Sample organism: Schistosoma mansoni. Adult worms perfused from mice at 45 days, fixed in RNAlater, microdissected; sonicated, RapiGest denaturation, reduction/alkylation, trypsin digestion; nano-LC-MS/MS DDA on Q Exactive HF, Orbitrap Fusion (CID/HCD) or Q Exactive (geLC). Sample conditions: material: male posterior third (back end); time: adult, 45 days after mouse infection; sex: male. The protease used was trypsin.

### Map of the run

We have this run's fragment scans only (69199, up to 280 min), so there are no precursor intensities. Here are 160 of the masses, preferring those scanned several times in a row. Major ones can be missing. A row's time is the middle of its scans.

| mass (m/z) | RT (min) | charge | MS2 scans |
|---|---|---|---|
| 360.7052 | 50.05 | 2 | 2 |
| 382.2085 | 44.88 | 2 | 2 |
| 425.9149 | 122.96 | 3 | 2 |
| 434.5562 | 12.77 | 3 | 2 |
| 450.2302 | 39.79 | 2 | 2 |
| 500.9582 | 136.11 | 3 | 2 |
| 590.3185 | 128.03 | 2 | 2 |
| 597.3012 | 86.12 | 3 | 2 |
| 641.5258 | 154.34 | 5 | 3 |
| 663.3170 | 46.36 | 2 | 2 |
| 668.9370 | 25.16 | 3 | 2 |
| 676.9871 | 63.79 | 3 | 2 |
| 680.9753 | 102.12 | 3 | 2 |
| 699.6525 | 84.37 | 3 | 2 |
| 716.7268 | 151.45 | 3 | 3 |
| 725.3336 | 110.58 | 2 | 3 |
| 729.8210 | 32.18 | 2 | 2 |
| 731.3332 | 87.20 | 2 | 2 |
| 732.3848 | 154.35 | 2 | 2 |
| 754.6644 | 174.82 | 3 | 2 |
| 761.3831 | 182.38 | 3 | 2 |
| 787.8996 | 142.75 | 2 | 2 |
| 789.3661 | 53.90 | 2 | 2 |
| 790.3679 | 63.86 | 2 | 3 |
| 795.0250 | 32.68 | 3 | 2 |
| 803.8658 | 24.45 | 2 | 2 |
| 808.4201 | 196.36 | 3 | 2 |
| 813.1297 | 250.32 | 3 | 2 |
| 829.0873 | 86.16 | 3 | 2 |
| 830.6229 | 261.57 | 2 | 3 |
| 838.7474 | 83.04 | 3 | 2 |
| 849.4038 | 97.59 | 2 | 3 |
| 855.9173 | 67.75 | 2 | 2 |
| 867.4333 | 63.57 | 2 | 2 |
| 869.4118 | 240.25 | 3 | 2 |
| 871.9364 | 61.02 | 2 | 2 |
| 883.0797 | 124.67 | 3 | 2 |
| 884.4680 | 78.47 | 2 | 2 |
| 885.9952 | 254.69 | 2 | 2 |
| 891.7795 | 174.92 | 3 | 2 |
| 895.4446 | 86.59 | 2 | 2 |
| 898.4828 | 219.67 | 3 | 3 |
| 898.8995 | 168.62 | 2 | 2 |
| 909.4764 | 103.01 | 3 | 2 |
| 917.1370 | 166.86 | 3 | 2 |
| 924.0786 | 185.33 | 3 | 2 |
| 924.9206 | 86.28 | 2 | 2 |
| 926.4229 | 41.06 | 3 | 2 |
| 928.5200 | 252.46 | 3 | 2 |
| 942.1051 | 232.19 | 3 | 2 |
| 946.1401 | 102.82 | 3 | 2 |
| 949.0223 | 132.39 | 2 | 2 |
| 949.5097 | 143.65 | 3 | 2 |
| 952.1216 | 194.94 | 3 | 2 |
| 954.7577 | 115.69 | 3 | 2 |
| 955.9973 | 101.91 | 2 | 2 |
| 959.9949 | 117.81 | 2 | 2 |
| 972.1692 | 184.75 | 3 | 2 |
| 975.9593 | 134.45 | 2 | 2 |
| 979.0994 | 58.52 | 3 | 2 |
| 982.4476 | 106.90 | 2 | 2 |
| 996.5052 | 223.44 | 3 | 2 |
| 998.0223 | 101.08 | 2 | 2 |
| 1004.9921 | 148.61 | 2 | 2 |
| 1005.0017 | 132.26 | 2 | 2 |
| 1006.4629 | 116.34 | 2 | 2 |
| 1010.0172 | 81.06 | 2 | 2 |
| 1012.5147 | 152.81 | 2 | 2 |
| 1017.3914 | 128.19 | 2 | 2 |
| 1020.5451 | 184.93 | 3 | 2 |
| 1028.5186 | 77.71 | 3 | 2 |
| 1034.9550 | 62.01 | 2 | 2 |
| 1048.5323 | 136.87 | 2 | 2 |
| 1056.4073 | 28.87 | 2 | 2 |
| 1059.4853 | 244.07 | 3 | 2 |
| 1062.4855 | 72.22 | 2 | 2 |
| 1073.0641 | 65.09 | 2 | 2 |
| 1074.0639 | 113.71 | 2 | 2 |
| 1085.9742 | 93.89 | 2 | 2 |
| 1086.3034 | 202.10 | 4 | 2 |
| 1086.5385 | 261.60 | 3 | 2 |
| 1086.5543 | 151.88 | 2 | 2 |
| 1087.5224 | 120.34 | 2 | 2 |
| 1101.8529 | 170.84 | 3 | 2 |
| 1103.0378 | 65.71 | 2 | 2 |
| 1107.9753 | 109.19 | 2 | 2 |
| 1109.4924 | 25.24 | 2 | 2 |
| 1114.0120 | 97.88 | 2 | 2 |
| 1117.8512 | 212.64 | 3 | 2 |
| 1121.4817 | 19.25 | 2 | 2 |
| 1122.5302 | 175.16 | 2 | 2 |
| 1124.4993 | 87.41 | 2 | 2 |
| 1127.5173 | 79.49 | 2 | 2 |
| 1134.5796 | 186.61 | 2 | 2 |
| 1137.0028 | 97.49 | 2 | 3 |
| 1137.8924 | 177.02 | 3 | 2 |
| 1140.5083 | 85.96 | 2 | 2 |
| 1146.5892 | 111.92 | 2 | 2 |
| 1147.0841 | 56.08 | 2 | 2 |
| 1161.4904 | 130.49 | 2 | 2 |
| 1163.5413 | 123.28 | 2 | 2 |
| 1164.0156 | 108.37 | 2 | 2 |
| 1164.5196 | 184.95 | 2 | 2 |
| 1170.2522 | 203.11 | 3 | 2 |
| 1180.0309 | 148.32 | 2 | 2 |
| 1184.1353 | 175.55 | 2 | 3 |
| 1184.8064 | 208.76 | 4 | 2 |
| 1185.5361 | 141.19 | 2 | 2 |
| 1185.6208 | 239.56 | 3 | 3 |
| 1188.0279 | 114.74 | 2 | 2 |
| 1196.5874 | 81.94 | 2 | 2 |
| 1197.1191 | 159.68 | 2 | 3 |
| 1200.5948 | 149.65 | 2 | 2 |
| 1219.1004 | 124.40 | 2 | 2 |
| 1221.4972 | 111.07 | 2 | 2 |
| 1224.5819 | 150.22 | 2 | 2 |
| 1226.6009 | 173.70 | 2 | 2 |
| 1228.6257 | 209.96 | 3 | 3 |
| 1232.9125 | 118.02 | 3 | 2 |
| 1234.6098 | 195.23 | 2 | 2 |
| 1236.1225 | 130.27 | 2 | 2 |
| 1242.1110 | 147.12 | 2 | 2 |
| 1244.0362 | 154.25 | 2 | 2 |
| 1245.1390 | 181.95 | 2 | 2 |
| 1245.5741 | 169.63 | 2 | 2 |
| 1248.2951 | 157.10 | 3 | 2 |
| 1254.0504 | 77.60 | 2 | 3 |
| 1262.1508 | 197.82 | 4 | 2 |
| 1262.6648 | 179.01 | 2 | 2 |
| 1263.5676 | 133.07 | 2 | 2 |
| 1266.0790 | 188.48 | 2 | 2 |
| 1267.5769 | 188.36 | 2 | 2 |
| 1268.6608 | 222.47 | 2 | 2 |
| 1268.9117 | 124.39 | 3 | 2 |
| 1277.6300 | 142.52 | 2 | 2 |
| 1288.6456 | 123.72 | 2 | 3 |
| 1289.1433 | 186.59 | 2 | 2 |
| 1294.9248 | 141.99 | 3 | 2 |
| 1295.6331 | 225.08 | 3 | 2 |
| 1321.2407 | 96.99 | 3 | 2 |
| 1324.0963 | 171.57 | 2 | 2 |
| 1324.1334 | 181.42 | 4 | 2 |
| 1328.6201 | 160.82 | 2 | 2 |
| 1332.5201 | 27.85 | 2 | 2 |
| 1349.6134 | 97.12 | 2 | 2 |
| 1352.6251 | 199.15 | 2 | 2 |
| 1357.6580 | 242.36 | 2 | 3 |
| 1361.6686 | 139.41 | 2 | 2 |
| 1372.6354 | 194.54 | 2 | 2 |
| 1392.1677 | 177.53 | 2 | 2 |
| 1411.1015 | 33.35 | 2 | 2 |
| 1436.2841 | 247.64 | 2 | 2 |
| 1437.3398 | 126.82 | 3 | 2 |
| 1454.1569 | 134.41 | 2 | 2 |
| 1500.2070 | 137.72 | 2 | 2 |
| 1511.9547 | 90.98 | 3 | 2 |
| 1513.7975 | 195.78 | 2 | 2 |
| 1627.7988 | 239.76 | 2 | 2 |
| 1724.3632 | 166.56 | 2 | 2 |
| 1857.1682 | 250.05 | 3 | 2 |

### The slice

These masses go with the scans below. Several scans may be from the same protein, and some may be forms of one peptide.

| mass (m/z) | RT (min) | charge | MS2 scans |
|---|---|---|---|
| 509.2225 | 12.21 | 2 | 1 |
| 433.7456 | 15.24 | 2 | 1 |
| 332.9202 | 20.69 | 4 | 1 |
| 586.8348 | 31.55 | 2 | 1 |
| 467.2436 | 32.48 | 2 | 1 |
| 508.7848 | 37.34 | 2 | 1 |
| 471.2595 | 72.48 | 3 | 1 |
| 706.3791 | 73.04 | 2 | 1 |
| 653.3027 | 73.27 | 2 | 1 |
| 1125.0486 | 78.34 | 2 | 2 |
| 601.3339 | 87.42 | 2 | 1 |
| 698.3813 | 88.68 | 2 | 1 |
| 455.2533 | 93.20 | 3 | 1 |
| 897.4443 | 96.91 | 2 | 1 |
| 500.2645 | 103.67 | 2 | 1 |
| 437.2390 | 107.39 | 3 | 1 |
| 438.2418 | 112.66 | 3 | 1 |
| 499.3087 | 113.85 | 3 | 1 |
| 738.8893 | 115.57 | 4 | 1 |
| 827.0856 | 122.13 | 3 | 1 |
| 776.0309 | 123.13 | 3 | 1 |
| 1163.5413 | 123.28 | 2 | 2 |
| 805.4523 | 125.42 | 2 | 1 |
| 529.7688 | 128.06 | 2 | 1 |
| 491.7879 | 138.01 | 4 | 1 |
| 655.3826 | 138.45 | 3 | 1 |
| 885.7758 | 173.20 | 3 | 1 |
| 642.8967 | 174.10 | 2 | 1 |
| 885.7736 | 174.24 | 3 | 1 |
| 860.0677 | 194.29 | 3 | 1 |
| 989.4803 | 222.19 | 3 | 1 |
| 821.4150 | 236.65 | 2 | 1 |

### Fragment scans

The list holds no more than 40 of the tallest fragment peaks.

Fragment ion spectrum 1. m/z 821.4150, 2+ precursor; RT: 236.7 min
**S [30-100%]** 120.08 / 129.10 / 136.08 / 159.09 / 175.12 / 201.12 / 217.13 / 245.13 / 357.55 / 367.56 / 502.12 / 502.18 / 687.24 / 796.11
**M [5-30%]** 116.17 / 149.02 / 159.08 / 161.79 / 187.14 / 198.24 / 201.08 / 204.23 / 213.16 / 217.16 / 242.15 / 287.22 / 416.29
Fragment matches: no assignments
Peptide call: unassigned

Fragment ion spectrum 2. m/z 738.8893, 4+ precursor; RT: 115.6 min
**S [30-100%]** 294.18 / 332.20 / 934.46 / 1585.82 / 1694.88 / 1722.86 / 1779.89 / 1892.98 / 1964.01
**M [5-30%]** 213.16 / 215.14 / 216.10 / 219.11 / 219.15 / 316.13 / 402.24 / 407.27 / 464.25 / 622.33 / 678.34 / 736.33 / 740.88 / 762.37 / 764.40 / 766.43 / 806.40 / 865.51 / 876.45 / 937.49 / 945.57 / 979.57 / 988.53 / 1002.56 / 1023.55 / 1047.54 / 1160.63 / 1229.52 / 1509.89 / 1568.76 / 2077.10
Fragment matches:
- y7+, 762.37
- b6+, 766.43
- b7+, 865.51
- y9+, 988.53
- b8+, 1002.56
- b14-NH3+, 1568.76
- b14+, 1585.82
- a15+, 1694.88
- b15+, 1722.86
- b16+, 1779.89
- b17+, 1892.98
- b18+, 1964.01
- b19+, 2077.10
Peptide call: RPVWINVHFHGNAGHGLALIENTAAEK selected as M+1
Confidence: good
Protein: N-acyl-aliphatic-L-amino acid amidohydrolase (C4Q2I8)

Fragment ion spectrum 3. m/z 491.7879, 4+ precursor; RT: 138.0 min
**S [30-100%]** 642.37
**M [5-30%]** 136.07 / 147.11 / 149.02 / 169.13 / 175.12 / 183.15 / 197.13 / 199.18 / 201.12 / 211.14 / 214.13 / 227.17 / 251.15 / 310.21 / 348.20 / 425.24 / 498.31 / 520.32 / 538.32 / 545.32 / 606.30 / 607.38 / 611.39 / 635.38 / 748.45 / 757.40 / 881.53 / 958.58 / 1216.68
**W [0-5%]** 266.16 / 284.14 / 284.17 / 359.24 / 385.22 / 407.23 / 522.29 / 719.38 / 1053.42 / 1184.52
Fragment matches:
- y1+, 147.11
- a2+, 183.15
- b2+, 211.14
- y2+, 284.17
- b3+, 310.21
- int(PLH), 348.20
- y3+, 385.22
- int(PVID), 425.24
- y4+, 498.31
- b5-H2O+, 520.32
- int(PVIDP), 522.29
- b5+, 538.32
- a6+, 607.38
- y5+, 611.39
- b6+, 635.38
- y8+, 958.58
- b12+, 1216.68
Peptide call: LPVIDPISGNPLHILTHK
Confidence: firm
Protein: 5'-amp-activated protein kinase gamma-2 non-catalytic subunit transcript variant 2 (A0A3Q0KBF7)

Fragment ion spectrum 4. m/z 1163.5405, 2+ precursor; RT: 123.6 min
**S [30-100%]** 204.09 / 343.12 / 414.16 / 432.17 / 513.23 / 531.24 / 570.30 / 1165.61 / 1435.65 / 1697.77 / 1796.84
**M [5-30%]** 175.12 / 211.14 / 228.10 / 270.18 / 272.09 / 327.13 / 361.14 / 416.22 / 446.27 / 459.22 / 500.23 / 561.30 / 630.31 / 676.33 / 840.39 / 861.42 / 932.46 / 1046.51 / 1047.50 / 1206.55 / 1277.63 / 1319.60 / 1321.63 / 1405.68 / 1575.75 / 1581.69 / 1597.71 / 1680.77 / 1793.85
Fragment matches:
- int(AVV), 270.18
- b3-H2O+, 272.09
- b4-H2O+, 343.12
- b4+, 361.14
- b5-H2O+, 414.16
- y4-NH3+, 416.22
- b5+, 432.17
- int(SFHQ), 500.23
- b6-H2O+, 513.23
- b6+, 531.24
- y5+, 570.30
- b7+, 630.31
- y15-NH3++, 840.39
- y8+, 861.42
- y9+, 932.46
- y10+, 1046.51
- y11+, 1206.55
- y12+, 1319.60
- y14+, 1597.71
Peptide call: DSSAAVVVYDIC(cam)NAGSFHQASK
Confidence: firm
Protein: Rab6, putative (A0A3Q0KRS3)

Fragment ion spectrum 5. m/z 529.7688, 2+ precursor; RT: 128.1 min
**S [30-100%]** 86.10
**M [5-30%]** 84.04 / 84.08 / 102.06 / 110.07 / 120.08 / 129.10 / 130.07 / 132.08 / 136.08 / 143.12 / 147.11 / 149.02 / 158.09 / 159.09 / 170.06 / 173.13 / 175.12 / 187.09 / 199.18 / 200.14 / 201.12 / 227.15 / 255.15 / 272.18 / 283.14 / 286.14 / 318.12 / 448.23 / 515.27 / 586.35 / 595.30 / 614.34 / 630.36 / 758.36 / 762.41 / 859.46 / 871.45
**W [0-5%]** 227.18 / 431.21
Fragment matches: no assignments
Peptide call: unassigned

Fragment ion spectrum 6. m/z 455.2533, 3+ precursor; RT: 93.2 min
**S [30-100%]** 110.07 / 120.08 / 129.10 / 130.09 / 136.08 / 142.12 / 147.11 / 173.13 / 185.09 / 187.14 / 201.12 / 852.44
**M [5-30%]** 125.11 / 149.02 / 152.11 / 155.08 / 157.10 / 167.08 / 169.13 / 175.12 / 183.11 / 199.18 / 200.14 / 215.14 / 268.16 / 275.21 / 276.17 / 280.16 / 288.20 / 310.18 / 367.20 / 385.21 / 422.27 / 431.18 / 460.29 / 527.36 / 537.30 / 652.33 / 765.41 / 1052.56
Fragment matches:
- imm F, 120.08
- y1-H2O+, 129.10
- y1-NH3+, 130.09
- y1+, 147.11
- a2+, 187.14
- b2+, 215.14
- y2+, 275.21
- int(PSLS), 385.21
- y3+, 422.27
- int(SLDD), 431.18
- y4+, 537.30
- y5+, 652.33
- y6+, 765.41
- y7+, 852.44
- y9+, 1052.56
Peptide call: LTPSLSLDDFKK
Confidence: firm
Protein: N-acyl-aliphatic-L-amino acid amidohydrolase (C4Q2I8)

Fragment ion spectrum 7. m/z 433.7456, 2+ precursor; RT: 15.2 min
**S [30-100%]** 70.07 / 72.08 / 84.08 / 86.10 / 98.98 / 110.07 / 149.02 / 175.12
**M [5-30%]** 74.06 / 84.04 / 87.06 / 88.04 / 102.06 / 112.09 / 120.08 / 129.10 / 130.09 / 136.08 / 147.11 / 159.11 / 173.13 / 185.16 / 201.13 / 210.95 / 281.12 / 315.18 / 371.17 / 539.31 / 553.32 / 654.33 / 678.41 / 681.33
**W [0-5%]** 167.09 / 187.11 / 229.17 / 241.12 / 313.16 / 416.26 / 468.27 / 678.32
Fragment matches:
- imm V, 72.08
- imm L/I, 86.10
- imm D, 88.04
- imm H, 110.07
- imm R-NH3, 112.09
- y1+, 175.12
- a2+, 185.16
- y4+, 468.27
- y5+, 539.31
- y6+, 654.33
Peptide call: IVDAGVHR
Confidence: firm
Protein: 5'-amp-activated protein kinase gamma-2 non-catalytic subunit transcript variant 2 (A0A3Q0KBF7)

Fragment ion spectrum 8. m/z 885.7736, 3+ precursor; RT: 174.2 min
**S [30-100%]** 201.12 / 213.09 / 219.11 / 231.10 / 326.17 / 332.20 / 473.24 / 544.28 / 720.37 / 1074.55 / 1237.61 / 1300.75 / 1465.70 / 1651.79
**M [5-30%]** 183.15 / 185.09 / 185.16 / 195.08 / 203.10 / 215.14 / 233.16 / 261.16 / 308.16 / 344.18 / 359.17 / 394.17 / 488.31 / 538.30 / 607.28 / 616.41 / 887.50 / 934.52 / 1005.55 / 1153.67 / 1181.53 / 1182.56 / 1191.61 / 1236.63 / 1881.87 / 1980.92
Fragment matches:
- y3+, 394.17
- b5+, 538.30
- y5+, 607.28
- y6+, 720.37
- y9+, 1005.55
- b11+, 1181.53
- y10+, 1191.61
Peptide call: HSVITPDESTNPWWATLINVC(cam)SK
Confidence: good
Protein: N-acyl-aliphatic-L-amino acid amidohydrolase (C4Q2I8)

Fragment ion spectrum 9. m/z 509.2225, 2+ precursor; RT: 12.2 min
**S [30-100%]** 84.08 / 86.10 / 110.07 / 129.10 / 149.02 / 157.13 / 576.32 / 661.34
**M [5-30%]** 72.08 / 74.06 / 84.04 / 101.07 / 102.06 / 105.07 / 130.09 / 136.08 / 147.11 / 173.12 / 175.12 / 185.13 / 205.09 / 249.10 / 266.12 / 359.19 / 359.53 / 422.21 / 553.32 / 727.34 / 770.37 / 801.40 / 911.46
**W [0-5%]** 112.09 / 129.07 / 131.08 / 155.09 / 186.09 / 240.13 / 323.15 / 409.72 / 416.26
Fragment matches:
- imm Q-NH3, 84.04
- imm L/I, 86.10
- imm Q, 101.07
- imm H, 110.07
- imm R-NH3, 112.09
- y1+, 175.12
- y3+, 416.26
- y4+, 553.32
- y6+, 770.37
Peptide call: SC(cam)GC(cam)HQLR
Confidence: firm
Protein: N-acyl-aliphatic-L-amino acid amidohydrolase (C4Q2I8)

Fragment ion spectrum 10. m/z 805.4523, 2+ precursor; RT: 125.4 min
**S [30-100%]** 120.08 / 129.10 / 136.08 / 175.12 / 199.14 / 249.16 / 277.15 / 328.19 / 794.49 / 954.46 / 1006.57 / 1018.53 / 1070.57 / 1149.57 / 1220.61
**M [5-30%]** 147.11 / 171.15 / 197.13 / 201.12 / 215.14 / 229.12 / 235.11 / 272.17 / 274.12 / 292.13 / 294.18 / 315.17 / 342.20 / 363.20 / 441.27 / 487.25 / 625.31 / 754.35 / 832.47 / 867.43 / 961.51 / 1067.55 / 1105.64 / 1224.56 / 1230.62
Fragment matches:
- a2+, 171.15
- y1+, 175.12
- b2+, 199.14
- b3+, 328.19
- b4+, 441.27
- y7-CH4SO+, 794.49
- y9-CH4SO+, 1006.57
- y9+, 1070.57
- y10-CH4SO+, 1105.64
Peptide call: VVEIVPDNPIVIM(ox)R
Confidence: good
Protein: N-acyl-aliphatic-L-amino acid amidohydrolase (C4Q2I8)
Likely co-fragmented peptide: FSGVAMGEAC(cam)TIVLR (2+), giving b2+ 235.11, b3+ 292.13, y7+ 832.47, y8+ 961.51, y9+ 1018.53, y10+ 1149.57, y11+ 1220.61

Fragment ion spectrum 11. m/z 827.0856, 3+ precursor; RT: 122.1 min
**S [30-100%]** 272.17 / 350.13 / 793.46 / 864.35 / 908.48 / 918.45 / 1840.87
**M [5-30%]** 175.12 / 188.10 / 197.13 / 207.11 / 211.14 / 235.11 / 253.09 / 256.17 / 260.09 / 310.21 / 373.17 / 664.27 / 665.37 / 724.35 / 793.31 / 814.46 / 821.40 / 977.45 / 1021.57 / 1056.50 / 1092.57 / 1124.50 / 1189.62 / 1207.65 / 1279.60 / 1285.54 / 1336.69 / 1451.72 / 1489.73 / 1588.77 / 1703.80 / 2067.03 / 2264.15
Fragment matches:
- y1+, 175.12
- a2+, 188.10
- int(PVL), 310.21
- y5+, 665.37
- y6+, 793.46
- y7+, 908.48
- y8+, 1021.57
- y9+, 1207.65
- y10+, 1336.69
- y11+, 1451.72
- y12+, 1588.77
- y13+, 1703.80
- y14+, 1840.87
- y16+, 2067.03
Peptide call: NTPVLLHDHDEWLDKTEFLR selected as M+1
Confidence: firm
Protein: N-acyl-aliphatic-L-amino acid amidohydrolase (C4Q2I8)

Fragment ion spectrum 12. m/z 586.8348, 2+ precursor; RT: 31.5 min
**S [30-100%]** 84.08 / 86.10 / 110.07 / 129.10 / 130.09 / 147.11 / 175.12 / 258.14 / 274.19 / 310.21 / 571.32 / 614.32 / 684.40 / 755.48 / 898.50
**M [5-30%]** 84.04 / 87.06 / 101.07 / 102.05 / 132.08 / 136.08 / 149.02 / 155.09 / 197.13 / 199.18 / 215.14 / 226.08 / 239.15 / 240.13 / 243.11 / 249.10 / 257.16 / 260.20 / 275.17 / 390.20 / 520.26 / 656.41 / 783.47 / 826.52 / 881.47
Fragment matches:
- imm E-H2O, 84.04
- imm K-NH3, 84.08
- imm L/I, 86.10
- imm Q, 101.07
- imm E, 102.05
- y1-H2O+, 129.10
- y1-NH3+, 130.09
- y1+, 147.11
- y2-H2O+, 257.16
- y2-NH3+, 258.14
- y2+, 275.17
- y3+, 390.20
- b5+, 571.32
- a6+, 656.41
- b6+, 684.40
- a7+, 755.48
- b7+, 783.47
- b8-NH3+, 881.47
- b8+, 898.50
Peptide call: RIATELVDQK
Confidence: firm
Protein: Rab6, putative (A0A3Q0KRS3)

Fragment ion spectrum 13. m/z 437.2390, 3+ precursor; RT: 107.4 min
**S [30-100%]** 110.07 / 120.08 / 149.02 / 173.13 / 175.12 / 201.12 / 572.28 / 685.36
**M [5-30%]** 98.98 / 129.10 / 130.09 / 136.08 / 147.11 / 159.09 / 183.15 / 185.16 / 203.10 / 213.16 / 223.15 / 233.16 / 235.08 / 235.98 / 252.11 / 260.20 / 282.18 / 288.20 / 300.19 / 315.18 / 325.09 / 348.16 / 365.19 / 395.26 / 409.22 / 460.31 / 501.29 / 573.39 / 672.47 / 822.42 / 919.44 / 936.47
Fragment matches:
- imm H, 110.07
- imm F, 120.08
- imm Y, 136.08
- y1+, 175.12
- a2+, 233.16
- int(NH), 252.11
- int(LNH), 365.19
- y3+, 409.22
- y4+, 572.28
- y5+, 685.36
- y6+, 822.42
- y7-NH3+, 919.44
- y7+, 936.47
Peptide call: IFLNHIYSFR
Confidence: firm
Protein: N-acyl-aliphatic-L-amino acid amidohydrolase (C4Q2I8)
Likely co-fragmented peptide: SIVLSILK (2+), giving y1+ 147.11, b2+ 201.12, y2+ 260.20, b3+ 300.19, y4+ 460.31, y5+ 573.39, y6+ 672.47

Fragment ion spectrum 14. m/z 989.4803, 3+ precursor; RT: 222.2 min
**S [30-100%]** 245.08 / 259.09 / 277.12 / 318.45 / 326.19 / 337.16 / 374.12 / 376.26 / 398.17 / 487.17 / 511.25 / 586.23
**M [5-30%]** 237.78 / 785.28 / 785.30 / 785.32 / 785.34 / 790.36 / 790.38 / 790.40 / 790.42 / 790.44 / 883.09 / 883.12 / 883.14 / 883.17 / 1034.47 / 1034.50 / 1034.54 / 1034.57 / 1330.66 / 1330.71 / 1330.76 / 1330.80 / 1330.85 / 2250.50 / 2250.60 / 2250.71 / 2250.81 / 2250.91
Fragment matches: no assignments
Peptide call: unidentified

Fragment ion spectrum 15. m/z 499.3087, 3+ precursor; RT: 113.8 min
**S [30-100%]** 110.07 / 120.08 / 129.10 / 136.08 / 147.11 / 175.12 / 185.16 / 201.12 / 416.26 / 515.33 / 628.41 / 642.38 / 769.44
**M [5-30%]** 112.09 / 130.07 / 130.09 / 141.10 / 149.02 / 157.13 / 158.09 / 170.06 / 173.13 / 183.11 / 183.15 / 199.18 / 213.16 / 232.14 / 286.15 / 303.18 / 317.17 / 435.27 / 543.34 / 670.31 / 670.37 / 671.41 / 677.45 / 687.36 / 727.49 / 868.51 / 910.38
Fragment matches:
- imm R-NH3, 112.09
- y1-NH3+, 158.09
- y1+, 175.12
- y2+, 232.14
- b5++, 286.15
- y3+, 303.18
- y4+, 416.26
- y5+, 515.33
- y6+, 628.41
- a6+, 642.38
- b6+, 670.37
- y7+, 727.49
- b7+, 769.44
- b8+, 868.51
Peptide call: LM(ox)RPGVVVLVLAGR
Confidence: firm
Protein: Large ribosomal subunit protein eL27 (G4VF81)

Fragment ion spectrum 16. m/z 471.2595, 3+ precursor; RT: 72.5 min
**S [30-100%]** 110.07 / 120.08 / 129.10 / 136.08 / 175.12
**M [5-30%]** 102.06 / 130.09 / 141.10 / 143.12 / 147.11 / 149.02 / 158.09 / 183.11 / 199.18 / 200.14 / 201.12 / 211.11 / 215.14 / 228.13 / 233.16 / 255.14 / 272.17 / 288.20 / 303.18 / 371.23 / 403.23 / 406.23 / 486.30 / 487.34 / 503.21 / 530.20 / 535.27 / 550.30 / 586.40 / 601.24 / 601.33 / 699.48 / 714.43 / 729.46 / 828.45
Fragment matches:
- imm E, 102.06
- imm F, 120.08
- y1-H2O+, 129.10
- y1-NH3+, 130.09
- y1+, 147.11
- y2-H2O+, 200.14
- y2-NH3+, 201.12
- b3+, 371.23
- y4+, 406.23
- y5+, 535.27
Peptide call: KLEVM(ox)FIETSAK
Confidence: good
Protein: Rab6, putative (A0A3Q0KRS3)

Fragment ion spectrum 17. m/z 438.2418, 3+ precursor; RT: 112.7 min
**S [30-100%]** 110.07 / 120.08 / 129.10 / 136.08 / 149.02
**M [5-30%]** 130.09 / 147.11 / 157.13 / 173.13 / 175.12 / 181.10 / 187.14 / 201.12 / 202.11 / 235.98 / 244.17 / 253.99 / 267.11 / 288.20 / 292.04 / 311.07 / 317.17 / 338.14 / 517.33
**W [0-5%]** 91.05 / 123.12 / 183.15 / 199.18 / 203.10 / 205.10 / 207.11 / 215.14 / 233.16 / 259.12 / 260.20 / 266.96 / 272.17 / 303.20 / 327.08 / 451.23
Fragment matches:
- imm H, 110.07
- imm F, 120.08
- y1-H2O+, 129.10
- y1-NH3+, 130.09
- imm Y, 136.08
- y1+, 147.11
- int(SL-CO), 173.13
- y3++, 187.14
- int(SL), 201.12
- a2+, 207.11
- y2+, 260.20
Peptide call: FSAFHYVSLIK selected as M+1
Confidence: speculative
Protein: Formin-like (A0A3Q0KNX0), if the peptide is right

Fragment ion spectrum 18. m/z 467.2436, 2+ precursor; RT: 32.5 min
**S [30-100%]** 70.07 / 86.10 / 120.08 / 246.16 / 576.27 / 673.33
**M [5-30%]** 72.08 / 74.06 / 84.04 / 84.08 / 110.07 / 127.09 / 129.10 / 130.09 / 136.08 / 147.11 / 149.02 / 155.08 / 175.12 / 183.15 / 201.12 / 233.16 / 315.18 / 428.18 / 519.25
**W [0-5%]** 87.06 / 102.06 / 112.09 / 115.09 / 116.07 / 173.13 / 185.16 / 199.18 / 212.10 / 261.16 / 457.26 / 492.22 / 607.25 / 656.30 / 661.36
Fragment matches:
- imm P, 70.07
- imm T, 74.06
- imm L/I, 86.10
- imm R-NH3, 112.09
- imm F, 120.08
- int(PG-CO), 127.09
- int(PG), 155.08
- y1+, 175.12
- int(PGG), 212.10
- a2+, 233.16
- y2+, 246.16
- b2+, 261.16
- int(PGGTD), 428.18
- y5+, 519.25
- y6+, 576.27
- y7-NH3+, 656.30
- y7+, 673.33
Peptide call: IFPGGTDAR
Confidence: firm
Protein: N-acyl-aliphatic-L-amino acid amidohydrolase (C4Q2I8)

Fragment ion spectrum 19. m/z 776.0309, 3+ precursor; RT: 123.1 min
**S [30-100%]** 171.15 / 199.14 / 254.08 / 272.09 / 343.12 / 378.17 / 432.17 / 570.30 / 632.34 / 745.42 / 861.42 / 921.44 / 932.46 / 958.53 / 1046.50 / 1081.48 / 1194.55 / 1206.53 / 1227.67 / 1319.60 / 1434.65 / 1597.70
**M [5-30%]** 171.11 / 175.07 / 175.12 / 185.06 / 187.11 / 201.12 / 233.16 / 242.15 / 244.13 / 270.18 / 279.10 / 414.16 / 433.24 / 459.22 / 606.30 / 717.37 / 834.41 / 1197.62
Same neutral mass as scan 4, at another charge and at about the same time. Recurring here: scan 4's b5+, y5+, y8+, y9+, y10+, y11+, y12+ and y14+.
Fragment matches:
- int(AV), 171.11
- int(VV-CO), 171.15
- a2+, 175.07
- b2-H2O+, 185.06
- int(VV), 199.14
- int(AAV), 242.15
- int(AVV), 270.18
- b3-H2O+, 272.09
- int(YD), 279.10
- b4-H2O+, 343.12
- int(VYD), 378.17
- b5-H2O+, 414.16
- b5+, 432.17
- y4+, 433.24
- y5+, 570.30
- y6+, 717.37
- y8+, 861.42
- y9+, 932.46
- y10+, 1046.50
- b21-H2O++, 1081.48
- y11+, 1206.53
- y12+, 1319.60
- y13+, 1434.65
- y14+, 1597.70
Peptide call: DSSAAVVVYDIC(cam)NAGSFHQASK
Confidence: firm
Protein: Rab6, putative (A0A3Q0KRS3)

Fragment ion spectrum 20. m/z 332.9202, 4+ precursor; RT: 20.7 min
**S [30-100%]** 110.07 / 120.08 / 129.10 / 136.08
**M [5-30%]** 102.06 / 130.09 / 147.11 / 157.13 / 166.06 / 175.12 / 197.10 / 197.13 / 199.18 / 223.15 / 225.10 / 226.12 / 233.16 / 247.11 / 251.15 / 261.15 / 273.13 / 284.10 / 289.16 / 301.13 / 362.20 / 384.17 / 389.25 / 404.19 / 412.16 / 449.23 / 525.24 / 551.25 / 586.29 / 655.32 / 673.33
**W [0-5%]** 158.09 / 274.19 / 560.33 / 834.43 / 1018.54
Fragment matches:
- a1+, 102.06
- imm H, 110.07
- y1-H2O+, 129.10
- y1-NH3+, 130.09
- imm Y, 136.08
- y1+, 147.11
- int(SH-CO), 197.10
- int(HL-CO), 223.15
- int(SH), 225.10
- int(HL), 251.15
- y2+, 261.15
- int(YH-CO), 273.13
- int(YH), 301.13
- y3+, 362.20
- b3-H2O+, 412.16
- y4+, 449.23
- b4-H2O+, 525.24
- y5+, 586.29
- y6-H2O+, 655.32
- y6+, 673.33
- y9-H2O+, 1018.54
Peptide call: EYHLLSHSTNK
Confidence: firm
Protein: N-acyl-aliphatic-L-amino acid amidohydrolase (C4Q2I8)

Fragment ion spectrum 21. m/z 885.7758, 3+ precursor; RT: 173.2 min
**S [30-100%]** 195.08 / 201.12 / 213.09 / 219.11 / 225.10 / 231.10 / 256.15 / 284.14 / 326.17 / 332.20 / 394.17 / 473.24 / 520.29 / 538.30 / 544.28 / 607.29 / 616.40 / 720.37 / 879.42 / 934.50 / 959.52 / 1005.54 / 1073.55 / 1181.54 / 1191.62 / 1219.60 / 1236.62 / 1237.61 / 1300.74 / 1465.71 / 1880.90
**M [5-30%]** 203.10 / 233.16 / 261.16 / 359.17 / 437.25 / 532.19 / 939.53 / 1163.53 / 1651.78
The same precursor as scan 8. Shared peaks include scan 8's b5+, b11+, y3+, y5+, y6+, y9+ and y10+.
Fragment matches:
- b2+, 225.10
- int(WAT), 359.17
- y3+, 394.17
- b4+, 437.25
- b5-H2O+, 520.29
- b5+, 538.30
- y5+, 607.29
- y6+, 720.37
- b8+, 879.42
- y8+, 934.50
- y9+, 1005.54
- b11-H2O+, 1163.53
- b11+, 1181.54
- y10+, 1191.62
Peptide call: HSVITPDESTNPWWATLINVC(cam)SK
Confidence: good
Protein: N-acyl-aliphatic-L-amino acid amidohydrolase (C4Q2I8)

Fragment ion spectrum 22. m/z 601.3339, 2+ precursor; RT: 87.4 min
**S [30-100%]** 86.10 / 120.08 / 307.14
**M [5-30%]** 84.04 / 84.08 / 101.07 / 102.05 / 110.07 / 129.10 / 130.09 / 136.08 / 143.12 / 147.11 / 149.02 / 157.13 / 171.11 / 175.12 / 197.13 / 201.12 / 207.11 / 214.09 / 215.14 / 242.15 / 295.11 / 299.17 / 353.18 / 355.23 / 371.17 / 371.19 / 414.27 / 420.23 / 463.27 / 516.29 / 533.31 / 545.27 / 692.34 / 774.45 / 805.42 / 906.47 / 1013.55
Fragment matches:
- imm E-H2O, 84.04
- imm K-NH3, 84.08
- imm L/I, 86.10
- imm Q, 101.07
- imm E, 102.05
- y1-H2O+, 129.10
- y1-NH3+, 130.09
- a2+, 143.12
- y1+, 147.11
- b2+, 171.11
- b3+, 299.17
- y2+, 307.14
- int(QEL-H2O), 353.18
- int(LQL), 355.23
- int(QEL), 371.19
- y3+, 420.23
- y4+, 533.31
- y6+, 774.45
- y8-H2O+, 1013.55
Peptide call: LGQELQLIC(cam)K
Confidence: firm
Protein: N-acyl-aliphatic-L-amino acid amidohydrolase (C4Q2I8)

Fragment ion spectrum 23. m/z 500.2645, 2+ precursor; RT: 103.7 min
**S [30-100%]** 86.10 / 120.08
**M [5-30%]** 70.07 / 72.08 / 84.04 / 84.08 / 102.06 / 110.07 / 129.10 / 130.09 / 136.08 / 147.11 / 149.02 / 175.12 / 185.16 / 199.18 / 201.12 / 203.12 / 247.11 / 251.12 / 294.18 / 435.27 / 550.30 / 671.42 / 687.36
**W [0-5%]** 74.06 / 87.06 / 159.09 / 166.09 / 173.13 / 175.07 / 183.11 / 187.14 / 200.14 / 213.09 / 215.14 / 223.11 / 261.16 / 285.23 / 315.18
Fragment matches: no assignments
Peptide call: unknown

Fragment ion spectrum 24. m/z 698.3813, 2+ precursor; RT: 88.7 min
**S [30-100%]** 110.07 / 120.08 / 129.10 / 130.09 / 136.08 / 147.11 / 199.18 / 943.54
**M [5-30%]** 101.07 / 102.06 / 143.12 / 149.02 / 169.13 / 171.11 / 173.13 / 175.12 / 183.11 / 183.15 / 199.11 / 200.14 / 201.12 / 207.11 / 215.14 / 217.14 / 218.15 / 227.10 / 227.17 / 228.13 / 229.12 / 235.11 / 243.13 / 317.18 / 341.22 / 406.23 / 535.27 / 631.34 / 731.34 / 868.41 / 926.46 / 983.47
Compared with scan 16, the neutral mass is about 16.01 Da lighter. Shared peaks include scan 16's y1+, y4+ and y5+.
Fragment matches:
- imm E, 102.06
- imm F, 120.08
- y1-H2O+, 129.10
- y1-NH3+, 130.09
- y1+, 147.11
- y2-H2O+, 200.14
- y2-NH3+, 201.12
- y2+, 218.15
- y4+, 406.23
- y5+, 535.27
- y8+, 926.46
Peptide call: KLEVMFIETSAK
Confidence: good
Protein: Rab6, putative (A0A3Q0KRS3)

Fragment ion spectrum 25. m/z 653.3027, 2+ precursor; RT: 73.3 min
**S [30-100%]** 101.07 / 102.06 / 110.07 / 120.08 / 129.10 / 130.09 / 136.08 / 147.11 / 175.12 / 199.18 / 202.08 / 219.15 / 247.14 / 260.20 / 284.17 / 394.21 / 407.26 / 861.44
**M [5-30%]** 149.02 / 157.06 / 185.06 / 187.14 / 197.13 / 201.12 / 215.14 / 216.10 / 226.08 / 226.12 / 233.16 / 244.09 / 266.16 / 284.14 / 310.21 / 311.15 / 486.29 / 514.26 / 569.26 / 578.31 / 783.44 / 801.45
Fragment matches:
- imm E, 102.06
- imm H, 110.07
- imm F, 120.08
- y1-H2O+, 129.10
- y1-NH3+, 130.09
- y1+, 147.11
- b2-NH3+, 185.06
- b2+, 202.08
- y2-H2O+, 266.16
- y2+, 284.17
- y4+, 578.31
- y6+, 861.44
Peptide call: SNENPWFFHK
Confidence: firm
Protein: Large ribosomal subunit protein eL27 (G4VF81)

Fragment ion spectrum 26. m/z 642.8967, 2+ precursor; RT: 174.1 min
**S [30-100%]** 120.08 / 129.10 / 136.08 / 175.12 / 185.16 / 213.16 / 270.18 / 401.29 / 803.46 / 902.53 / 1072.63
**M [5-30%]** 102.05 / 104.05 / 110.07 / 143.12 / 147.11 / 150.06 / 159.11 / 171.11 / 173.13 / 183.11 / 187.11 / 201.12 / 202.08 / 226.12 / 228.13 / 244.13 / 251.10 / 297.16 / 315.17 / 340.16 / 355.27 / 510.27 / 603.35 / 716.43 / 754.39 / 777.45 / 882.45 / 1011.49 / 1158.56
Fragment matches:
- int(LG-CO), 143.12
- int(VS-CO), 159.11
- int(LG), 171.11
- int(SL-CO), 173.13
- y1+, 175.12
- int(SL-H2O), 183.11
- a2+, 185.16
- int(VS), 187.11
- int(SL), 201.12
- b2+, 213.16
- b3+, 270.18
- y3+, 401.29
- y5+, 603.35
- y6+, 716.43
- y7+, 803.46
- y8+, 902.53
- y10+, 1072.63
Peptide call: VLGIVSLSDILR
Confidence: firm
Protein: 5'-amp-activated protein kinase gamma-2 non-catalytic subunit transcript variant 2 (A0A3Q0KBF7)
Likely co-fragmented peptide: INSVIDKFEQIMTAYR (3+), giving b2+ 228.13, b3+ 315.17, y4+ 510.27, y6+ 754.39, y7+ 882.45, y8+ 1011.49, y9+ 1158.56

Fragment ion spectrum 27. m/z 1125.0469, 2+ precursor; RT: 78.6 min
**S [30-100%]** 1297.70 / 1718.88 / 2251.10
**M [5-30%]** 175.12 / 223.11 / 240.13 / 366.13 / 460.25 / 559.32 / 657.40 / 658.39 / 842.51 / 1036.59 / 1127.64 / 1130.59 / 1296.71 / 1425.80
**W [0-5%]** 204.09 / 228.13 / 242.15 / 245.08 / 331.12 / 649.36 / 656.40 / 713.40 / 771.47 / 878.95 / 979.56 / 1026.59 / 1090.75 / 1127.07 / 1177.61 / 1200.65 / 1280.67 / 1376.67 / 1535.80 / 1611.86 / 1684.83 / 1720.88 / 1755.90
Fragment matches:
- y1+, 175.12
- a2+, 223.11
- int(EGSG), 331.12
- b3+, 366.13
- y4+, 460.25
- y5+, 559.32
- y6+, 658.39
- y7+, 771.47
- y8+, 842.51
- y9+, 979.56
- y10+, 1036.59
- y12+, 1296.71
Peptide call: SYDEGSGEKPYGHALVVGIDR
Confidence: firm
Protein: Large ribosomal subunit protein eL27 (G4VF81)

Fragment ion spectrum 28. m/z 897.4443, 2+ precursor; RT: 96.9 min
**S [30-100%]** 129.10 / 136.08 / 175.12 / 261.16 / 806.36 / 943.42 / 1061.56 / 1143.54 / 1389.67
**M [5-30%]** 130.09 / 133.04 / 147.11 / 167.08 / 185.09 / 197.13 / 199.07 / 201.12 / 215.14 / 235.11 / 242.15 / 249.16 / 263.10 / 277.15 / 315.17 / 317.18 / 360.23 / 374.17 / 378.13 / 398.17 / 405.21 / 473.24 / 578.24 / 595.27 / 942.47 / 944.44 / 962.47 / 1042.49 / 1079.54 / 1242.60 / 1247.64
Fragment matches:
- imm C(cam), 133.04
- imm Y, 136.08
- y1+, 175.12
- int(VT), 201.12
- int(LQ), 242.15
- a2+, 249.16
- b2+, 277.15
- b3+, 405.21
- y4-NH3+, 578.24
- y4+, 595.27
- y6+, 806.36
- y7+, 943.42
- y8+, 1042.49
- y9+, 1143.54
- y10+, 1242.60
- y11+, 1389.67
Peptide call: YLQFVTVHPNPC(cam)YR
Confidence: firm
Protein: N-acyl-aliphatic-L-amino acid amidohydrolase (C4Q2I8)

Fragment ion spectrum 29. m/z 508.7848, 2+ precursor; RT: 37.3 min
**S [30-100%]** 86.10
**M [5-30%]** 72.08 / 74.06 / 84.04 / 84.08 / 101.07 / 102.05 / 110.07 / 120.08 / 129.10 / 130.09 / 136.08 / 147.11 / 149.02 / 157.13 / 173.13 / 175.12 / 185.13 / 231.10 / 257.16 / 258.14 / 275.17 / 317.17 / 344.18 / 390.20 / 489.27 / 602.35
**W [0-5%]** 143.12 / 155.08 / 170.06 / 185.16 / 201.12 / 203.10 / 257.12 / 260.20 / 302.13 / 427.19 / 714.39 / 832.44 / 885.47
Relative to scan 12, this peptide measures about 156.10 Da lighter. The peaks in common include scan 12's y1+, y2+ and y3+.
Fragment matches:
- imm V, 72.08
- imm T, 74.06
- imm E-H2O, 84.04
- imm K-NH3, 84.08
- imm L/I, 86.10
- imm Q, 101.07
- imm E, 102.05
- y1-H2O+, 129.10
- y1-NH3+, 130.09
- y1+, 147.11
- a2+, 157.13
- b2+, 185.13
- int(TE-CO), 203.10
- int(TE), 231.10
- y2-H2O+, 257.16
- y2-NH3+, 258.14
- y2+, 275.17
- int(ATE), 302.13
- int(TEL), 344.18
- y3+, 390.20
- y4+, 489.27
- y5+, 602.35
- y7+, 832.44
- y8-H2O+, 885.47
Peptide call: IATELVDQK
Confidence: firm
Protein: Rab6, putative (A0A3Q0KRS3)

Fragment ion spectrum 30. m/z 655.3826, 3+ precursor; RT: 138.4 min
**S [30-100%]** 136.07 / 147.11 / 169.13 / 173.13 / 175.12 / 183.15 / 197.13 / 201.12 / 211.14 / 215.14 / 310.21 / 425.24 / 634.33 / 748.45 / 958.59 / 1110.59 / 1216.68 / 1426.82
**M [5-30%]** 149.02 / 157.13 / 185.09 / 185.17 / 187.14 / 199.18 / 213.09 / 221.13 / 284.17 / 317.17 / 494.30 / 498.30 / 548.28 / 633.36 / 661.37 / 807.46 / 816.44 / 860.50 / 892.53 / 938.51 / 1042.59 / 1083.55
The same neutral mass as scan 3, at another charge and at about the same time. The peaks in common include that scan's b2+, b3+, b12+, y1+, y2+, y4+ and y8+.
Fragment matches:
- y1+, 147.11
- a2+, 183.15
- b2+, 211.14
- y2+, 284.17
- b3+, 310.21
- int(PVID), 425.24
- y4+, 498.30
- b7+, 748.45
- b9+, 892.53
- y8+, 958.59
- b12+, 1216.68
- y13+, 1426.82
Peptide call: LPVIDPISGNPLHILTHK
Confidence: firm
Protein: 5'-amp-activated protein kinase gamma-2 non-catalytic subunit transcript variant 2 (A0A3Q0KBF7)

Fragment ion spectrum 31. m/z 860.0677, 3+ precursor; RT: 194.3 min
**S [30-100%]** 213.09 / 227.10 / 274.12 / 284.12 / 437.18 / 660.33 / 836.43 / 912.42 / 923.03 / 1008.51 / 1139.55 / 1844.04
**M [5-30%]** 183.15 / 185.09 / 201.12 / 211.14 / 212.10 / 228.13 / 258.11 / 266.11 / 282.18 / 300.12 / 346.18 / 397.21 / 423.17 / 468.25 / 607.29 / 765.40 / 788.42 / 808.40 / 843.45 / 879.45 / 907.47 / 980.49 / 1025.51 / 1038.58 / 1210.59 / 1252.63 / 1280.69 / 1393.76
Fragment matches: no assignments
Peptide call: none found

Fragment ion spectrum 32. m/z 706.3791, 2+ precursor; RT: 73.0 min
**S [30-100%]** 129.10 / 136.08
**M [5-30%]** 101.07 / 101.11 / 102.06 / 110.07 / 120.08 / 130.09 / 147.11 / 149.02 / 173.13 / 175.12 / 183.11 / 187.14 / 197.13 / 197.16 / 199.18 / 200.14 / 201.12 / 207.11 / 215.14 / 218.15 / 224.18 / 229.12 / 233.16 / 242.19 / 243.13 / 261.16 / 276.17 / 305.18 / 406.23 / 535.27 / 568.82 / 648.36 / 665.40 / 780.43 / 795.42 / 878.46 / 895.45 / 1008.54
Same neutral mass as scan 16, at another charge. Shared peaks include that scan's y1+, y4+ and y5+.
Fragment matches:
- a1+, 101.11
- imm E, 102.06
- imm F, 120.08
- y1-H2O+, 129.10
- y1-NH3+, 130.09
- y1+, 147.11
- y2-H2O+, 200.14
- y2-NH3+, 201.12
- y2+, 218.15
- b2-H2O+, 224.18
- b2+, 242.19
- y3+, 305.18
- y4+, 406.23
- y5+, 535.27
- y6+, 648.36
- y7+, 795.42
- y8-CH4SO+, 878.46
Peptide call: KLEVM(ox)FIETSAK
Confidence: firm
Protein: Rab6, putative (A0A3Q0KRS3)

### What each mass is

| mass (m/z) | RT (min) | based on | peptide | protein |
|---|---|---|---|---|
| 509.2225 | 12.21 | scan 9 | SC(cam)GC(cam)HQLR | N-acyl-aliphatic-L-amino acid amidohydrolase (C4Q2I8) |
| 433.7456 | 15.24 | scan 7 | IVDAGVHR | 5'-amp-activated protein kinase gamma-2 non-catalytic subunit transcript variant 2 (A0A3Q0KBF7) |
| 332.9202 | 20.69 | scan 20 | EYHLLSHSTNK | N-acyl-aliphatic-L-amino acid amidohydrolase (C4Q2I8) |
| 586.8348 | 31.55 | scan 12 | RIATELVDQK | Rab6, putative (A0A3Q0KRS3) |
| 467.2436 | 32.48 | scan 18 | IFPGGTDAR | N-acyl-aliphatic-L-amino acid amidohydrolase (C4Q2I8) |
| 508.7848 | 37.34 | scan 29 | IATELVDQK | Rab6, putative (A0A3Q0KRS3) |
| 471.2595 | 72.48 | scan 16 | KLEVM(ox)FIETSAK | Rab6, putative (A0A3Q0KRS3) |
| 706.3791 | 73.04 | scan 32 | KLEVM(ox)FIETSAK | Rab6, putative (A0A3Q0KRS3) |
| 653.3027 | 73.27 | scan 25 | SNENPWFFHK | Large ribosomal subunit protein eL27 (G4VF81) |
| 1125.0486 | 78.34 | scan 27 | SYDEGSGEKPYGHALVVGIDR | Large ribosomal subunit protein eL27 (G4VF81) |
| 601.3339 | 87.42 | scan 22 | LGQELQLIC(cam)K | N-acyl-aliphatic-L-amino acid amidohydrolase (C4Q2I8) |
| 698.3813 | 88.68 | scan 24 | KLEVMFIETSAK | Rab6, putative (A0A3Q0KRS3) |
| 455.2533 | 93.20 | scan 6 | LTPSLSLDDFKK | N-acyl-aliphatic-L-amino acid amidohydrolase (C4Q2I8) |
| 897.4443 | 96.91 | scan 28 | YLQFVTVHPNPC(cam)YR | N-acyl-aliphatic-L-amino acid amidohydrolase (C4Q2I8) |
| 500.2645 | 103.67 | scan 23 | unknown | - |
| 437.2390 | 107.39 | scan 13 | IFLNHIYSFR | N-acyl-aliphatic-L-amino acid amidohydrolase (C4Q2I8) |
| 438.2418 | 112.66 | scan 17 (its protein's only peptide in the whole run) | FSAFHYVSLIK selected as M+1 (only a guess) | Formin-like (A0A3Q0KNX0), if the peptide is right (rests on one peptide) |
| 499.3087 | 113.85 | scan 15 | LM(ox)RPGVVVLVLAGR | Large ribosomal subunit protein eL27 (G4VF81) |
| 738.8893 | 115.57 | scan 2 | RPVWINVHFHGNAGHGLALIENTAAEK selected as M+1 | N-acyl-aliphatic-L-amino acid amidohydrolase (C4Q2I8) |
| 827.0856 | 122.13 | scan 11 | NTPVLLHDHDEWLDKTEFLR selected as M+1 | N-acyl-aliphatic-L-amino acid amidohydrolase (C4Q2I8) |
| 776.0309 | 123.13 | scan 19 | DSSAAVVVYDIC(cam)NAGSFHQASK | Rab6, putative (A0A3Q0KRS3) |
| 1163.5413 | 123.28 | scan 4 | DSSAAVVVYDIC(cam)NAGSFHQASK | Rab6, putative (A0A3Q0KRS3) |
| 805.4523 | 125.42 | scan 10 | VVEIVPDNPIVIM(ox)R | N-acyl-aliphatic-L-amino acid amidohydrolase (C4Q2I8) |
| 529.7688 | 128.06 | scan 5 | unknown | - |
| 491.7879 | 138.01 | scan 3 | LPVIDPISGNPLHILTHK | 5'-amp-activated protein kinase gamma-2 non-catalytic subunit transcript variant 2 (A0A3Q0KBF7) |
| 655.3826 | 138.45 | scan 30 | LPVIDPISGNPLHILTHK | 5'-amp-activated protein kinase gamma-2 non-catalytic subunit transcript variant 2 (A0A3Q0KBF7) |
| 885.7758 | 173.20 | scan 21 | HSVITPDESTNPWWATLINVC(cam)SK | N-acyl-aliphatic-L-amino acid amidohydrolase (C4Q2I8) |
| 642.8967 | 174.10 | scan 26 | VLGIVSLSDILR | 5'-amp-activated protein kinase gamma-2 non-catalytic subunit transcript variant 2 (A0A3Q0KBF7) |
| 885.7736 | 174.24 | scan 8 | HSVITPDESTNPWWATLINVC(cam)SK | N-acyl-aliphatic-L-amino acid amidohydrolase (C4Q2I8) |
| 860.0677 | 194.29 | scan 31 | unknown | - |
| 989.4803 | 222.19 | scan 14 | unknown | - |
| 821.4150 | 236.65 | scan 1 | unknown | - |

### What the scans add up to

- Scans 2, 6, 8, 9, 10, 11, 13, 18, 20, 21, 22 and 28: 11 peptides of N-acyl-aliphatic-L-amino acid amidohydrolase (C4Q2I8). These scans cover residues 20-33, 42-65, 131-138, 205-231, 234-243, 291-302, 328-350, 359-367, 371-381 and 394-413 of its 429 residues.
- Scans 3, 7, 26 and 30: 3 peptides of 5'-amp-activated protein kinase gamma-2 non-catalytic subunit transcript variant 2 (A0A3Q0KBF7). These scans cover residues 173-190, 312-319 and 328-339 of its 353 residues.
- Scans 4, 12, 16, 19, 24, 29 and 32: 4 peptides of Rab6, putative (A0A3Q0KRS3). These scans cover residues 82-103, 144-155 and 166-175 of its 205 residues.
- Scans 15, 25 and 27: 3 peptides of Large ribosomal subunit protein eL27 (G4VF81). These scans cover residues 11-24, 35-55 and 131-140 of its 143 residues.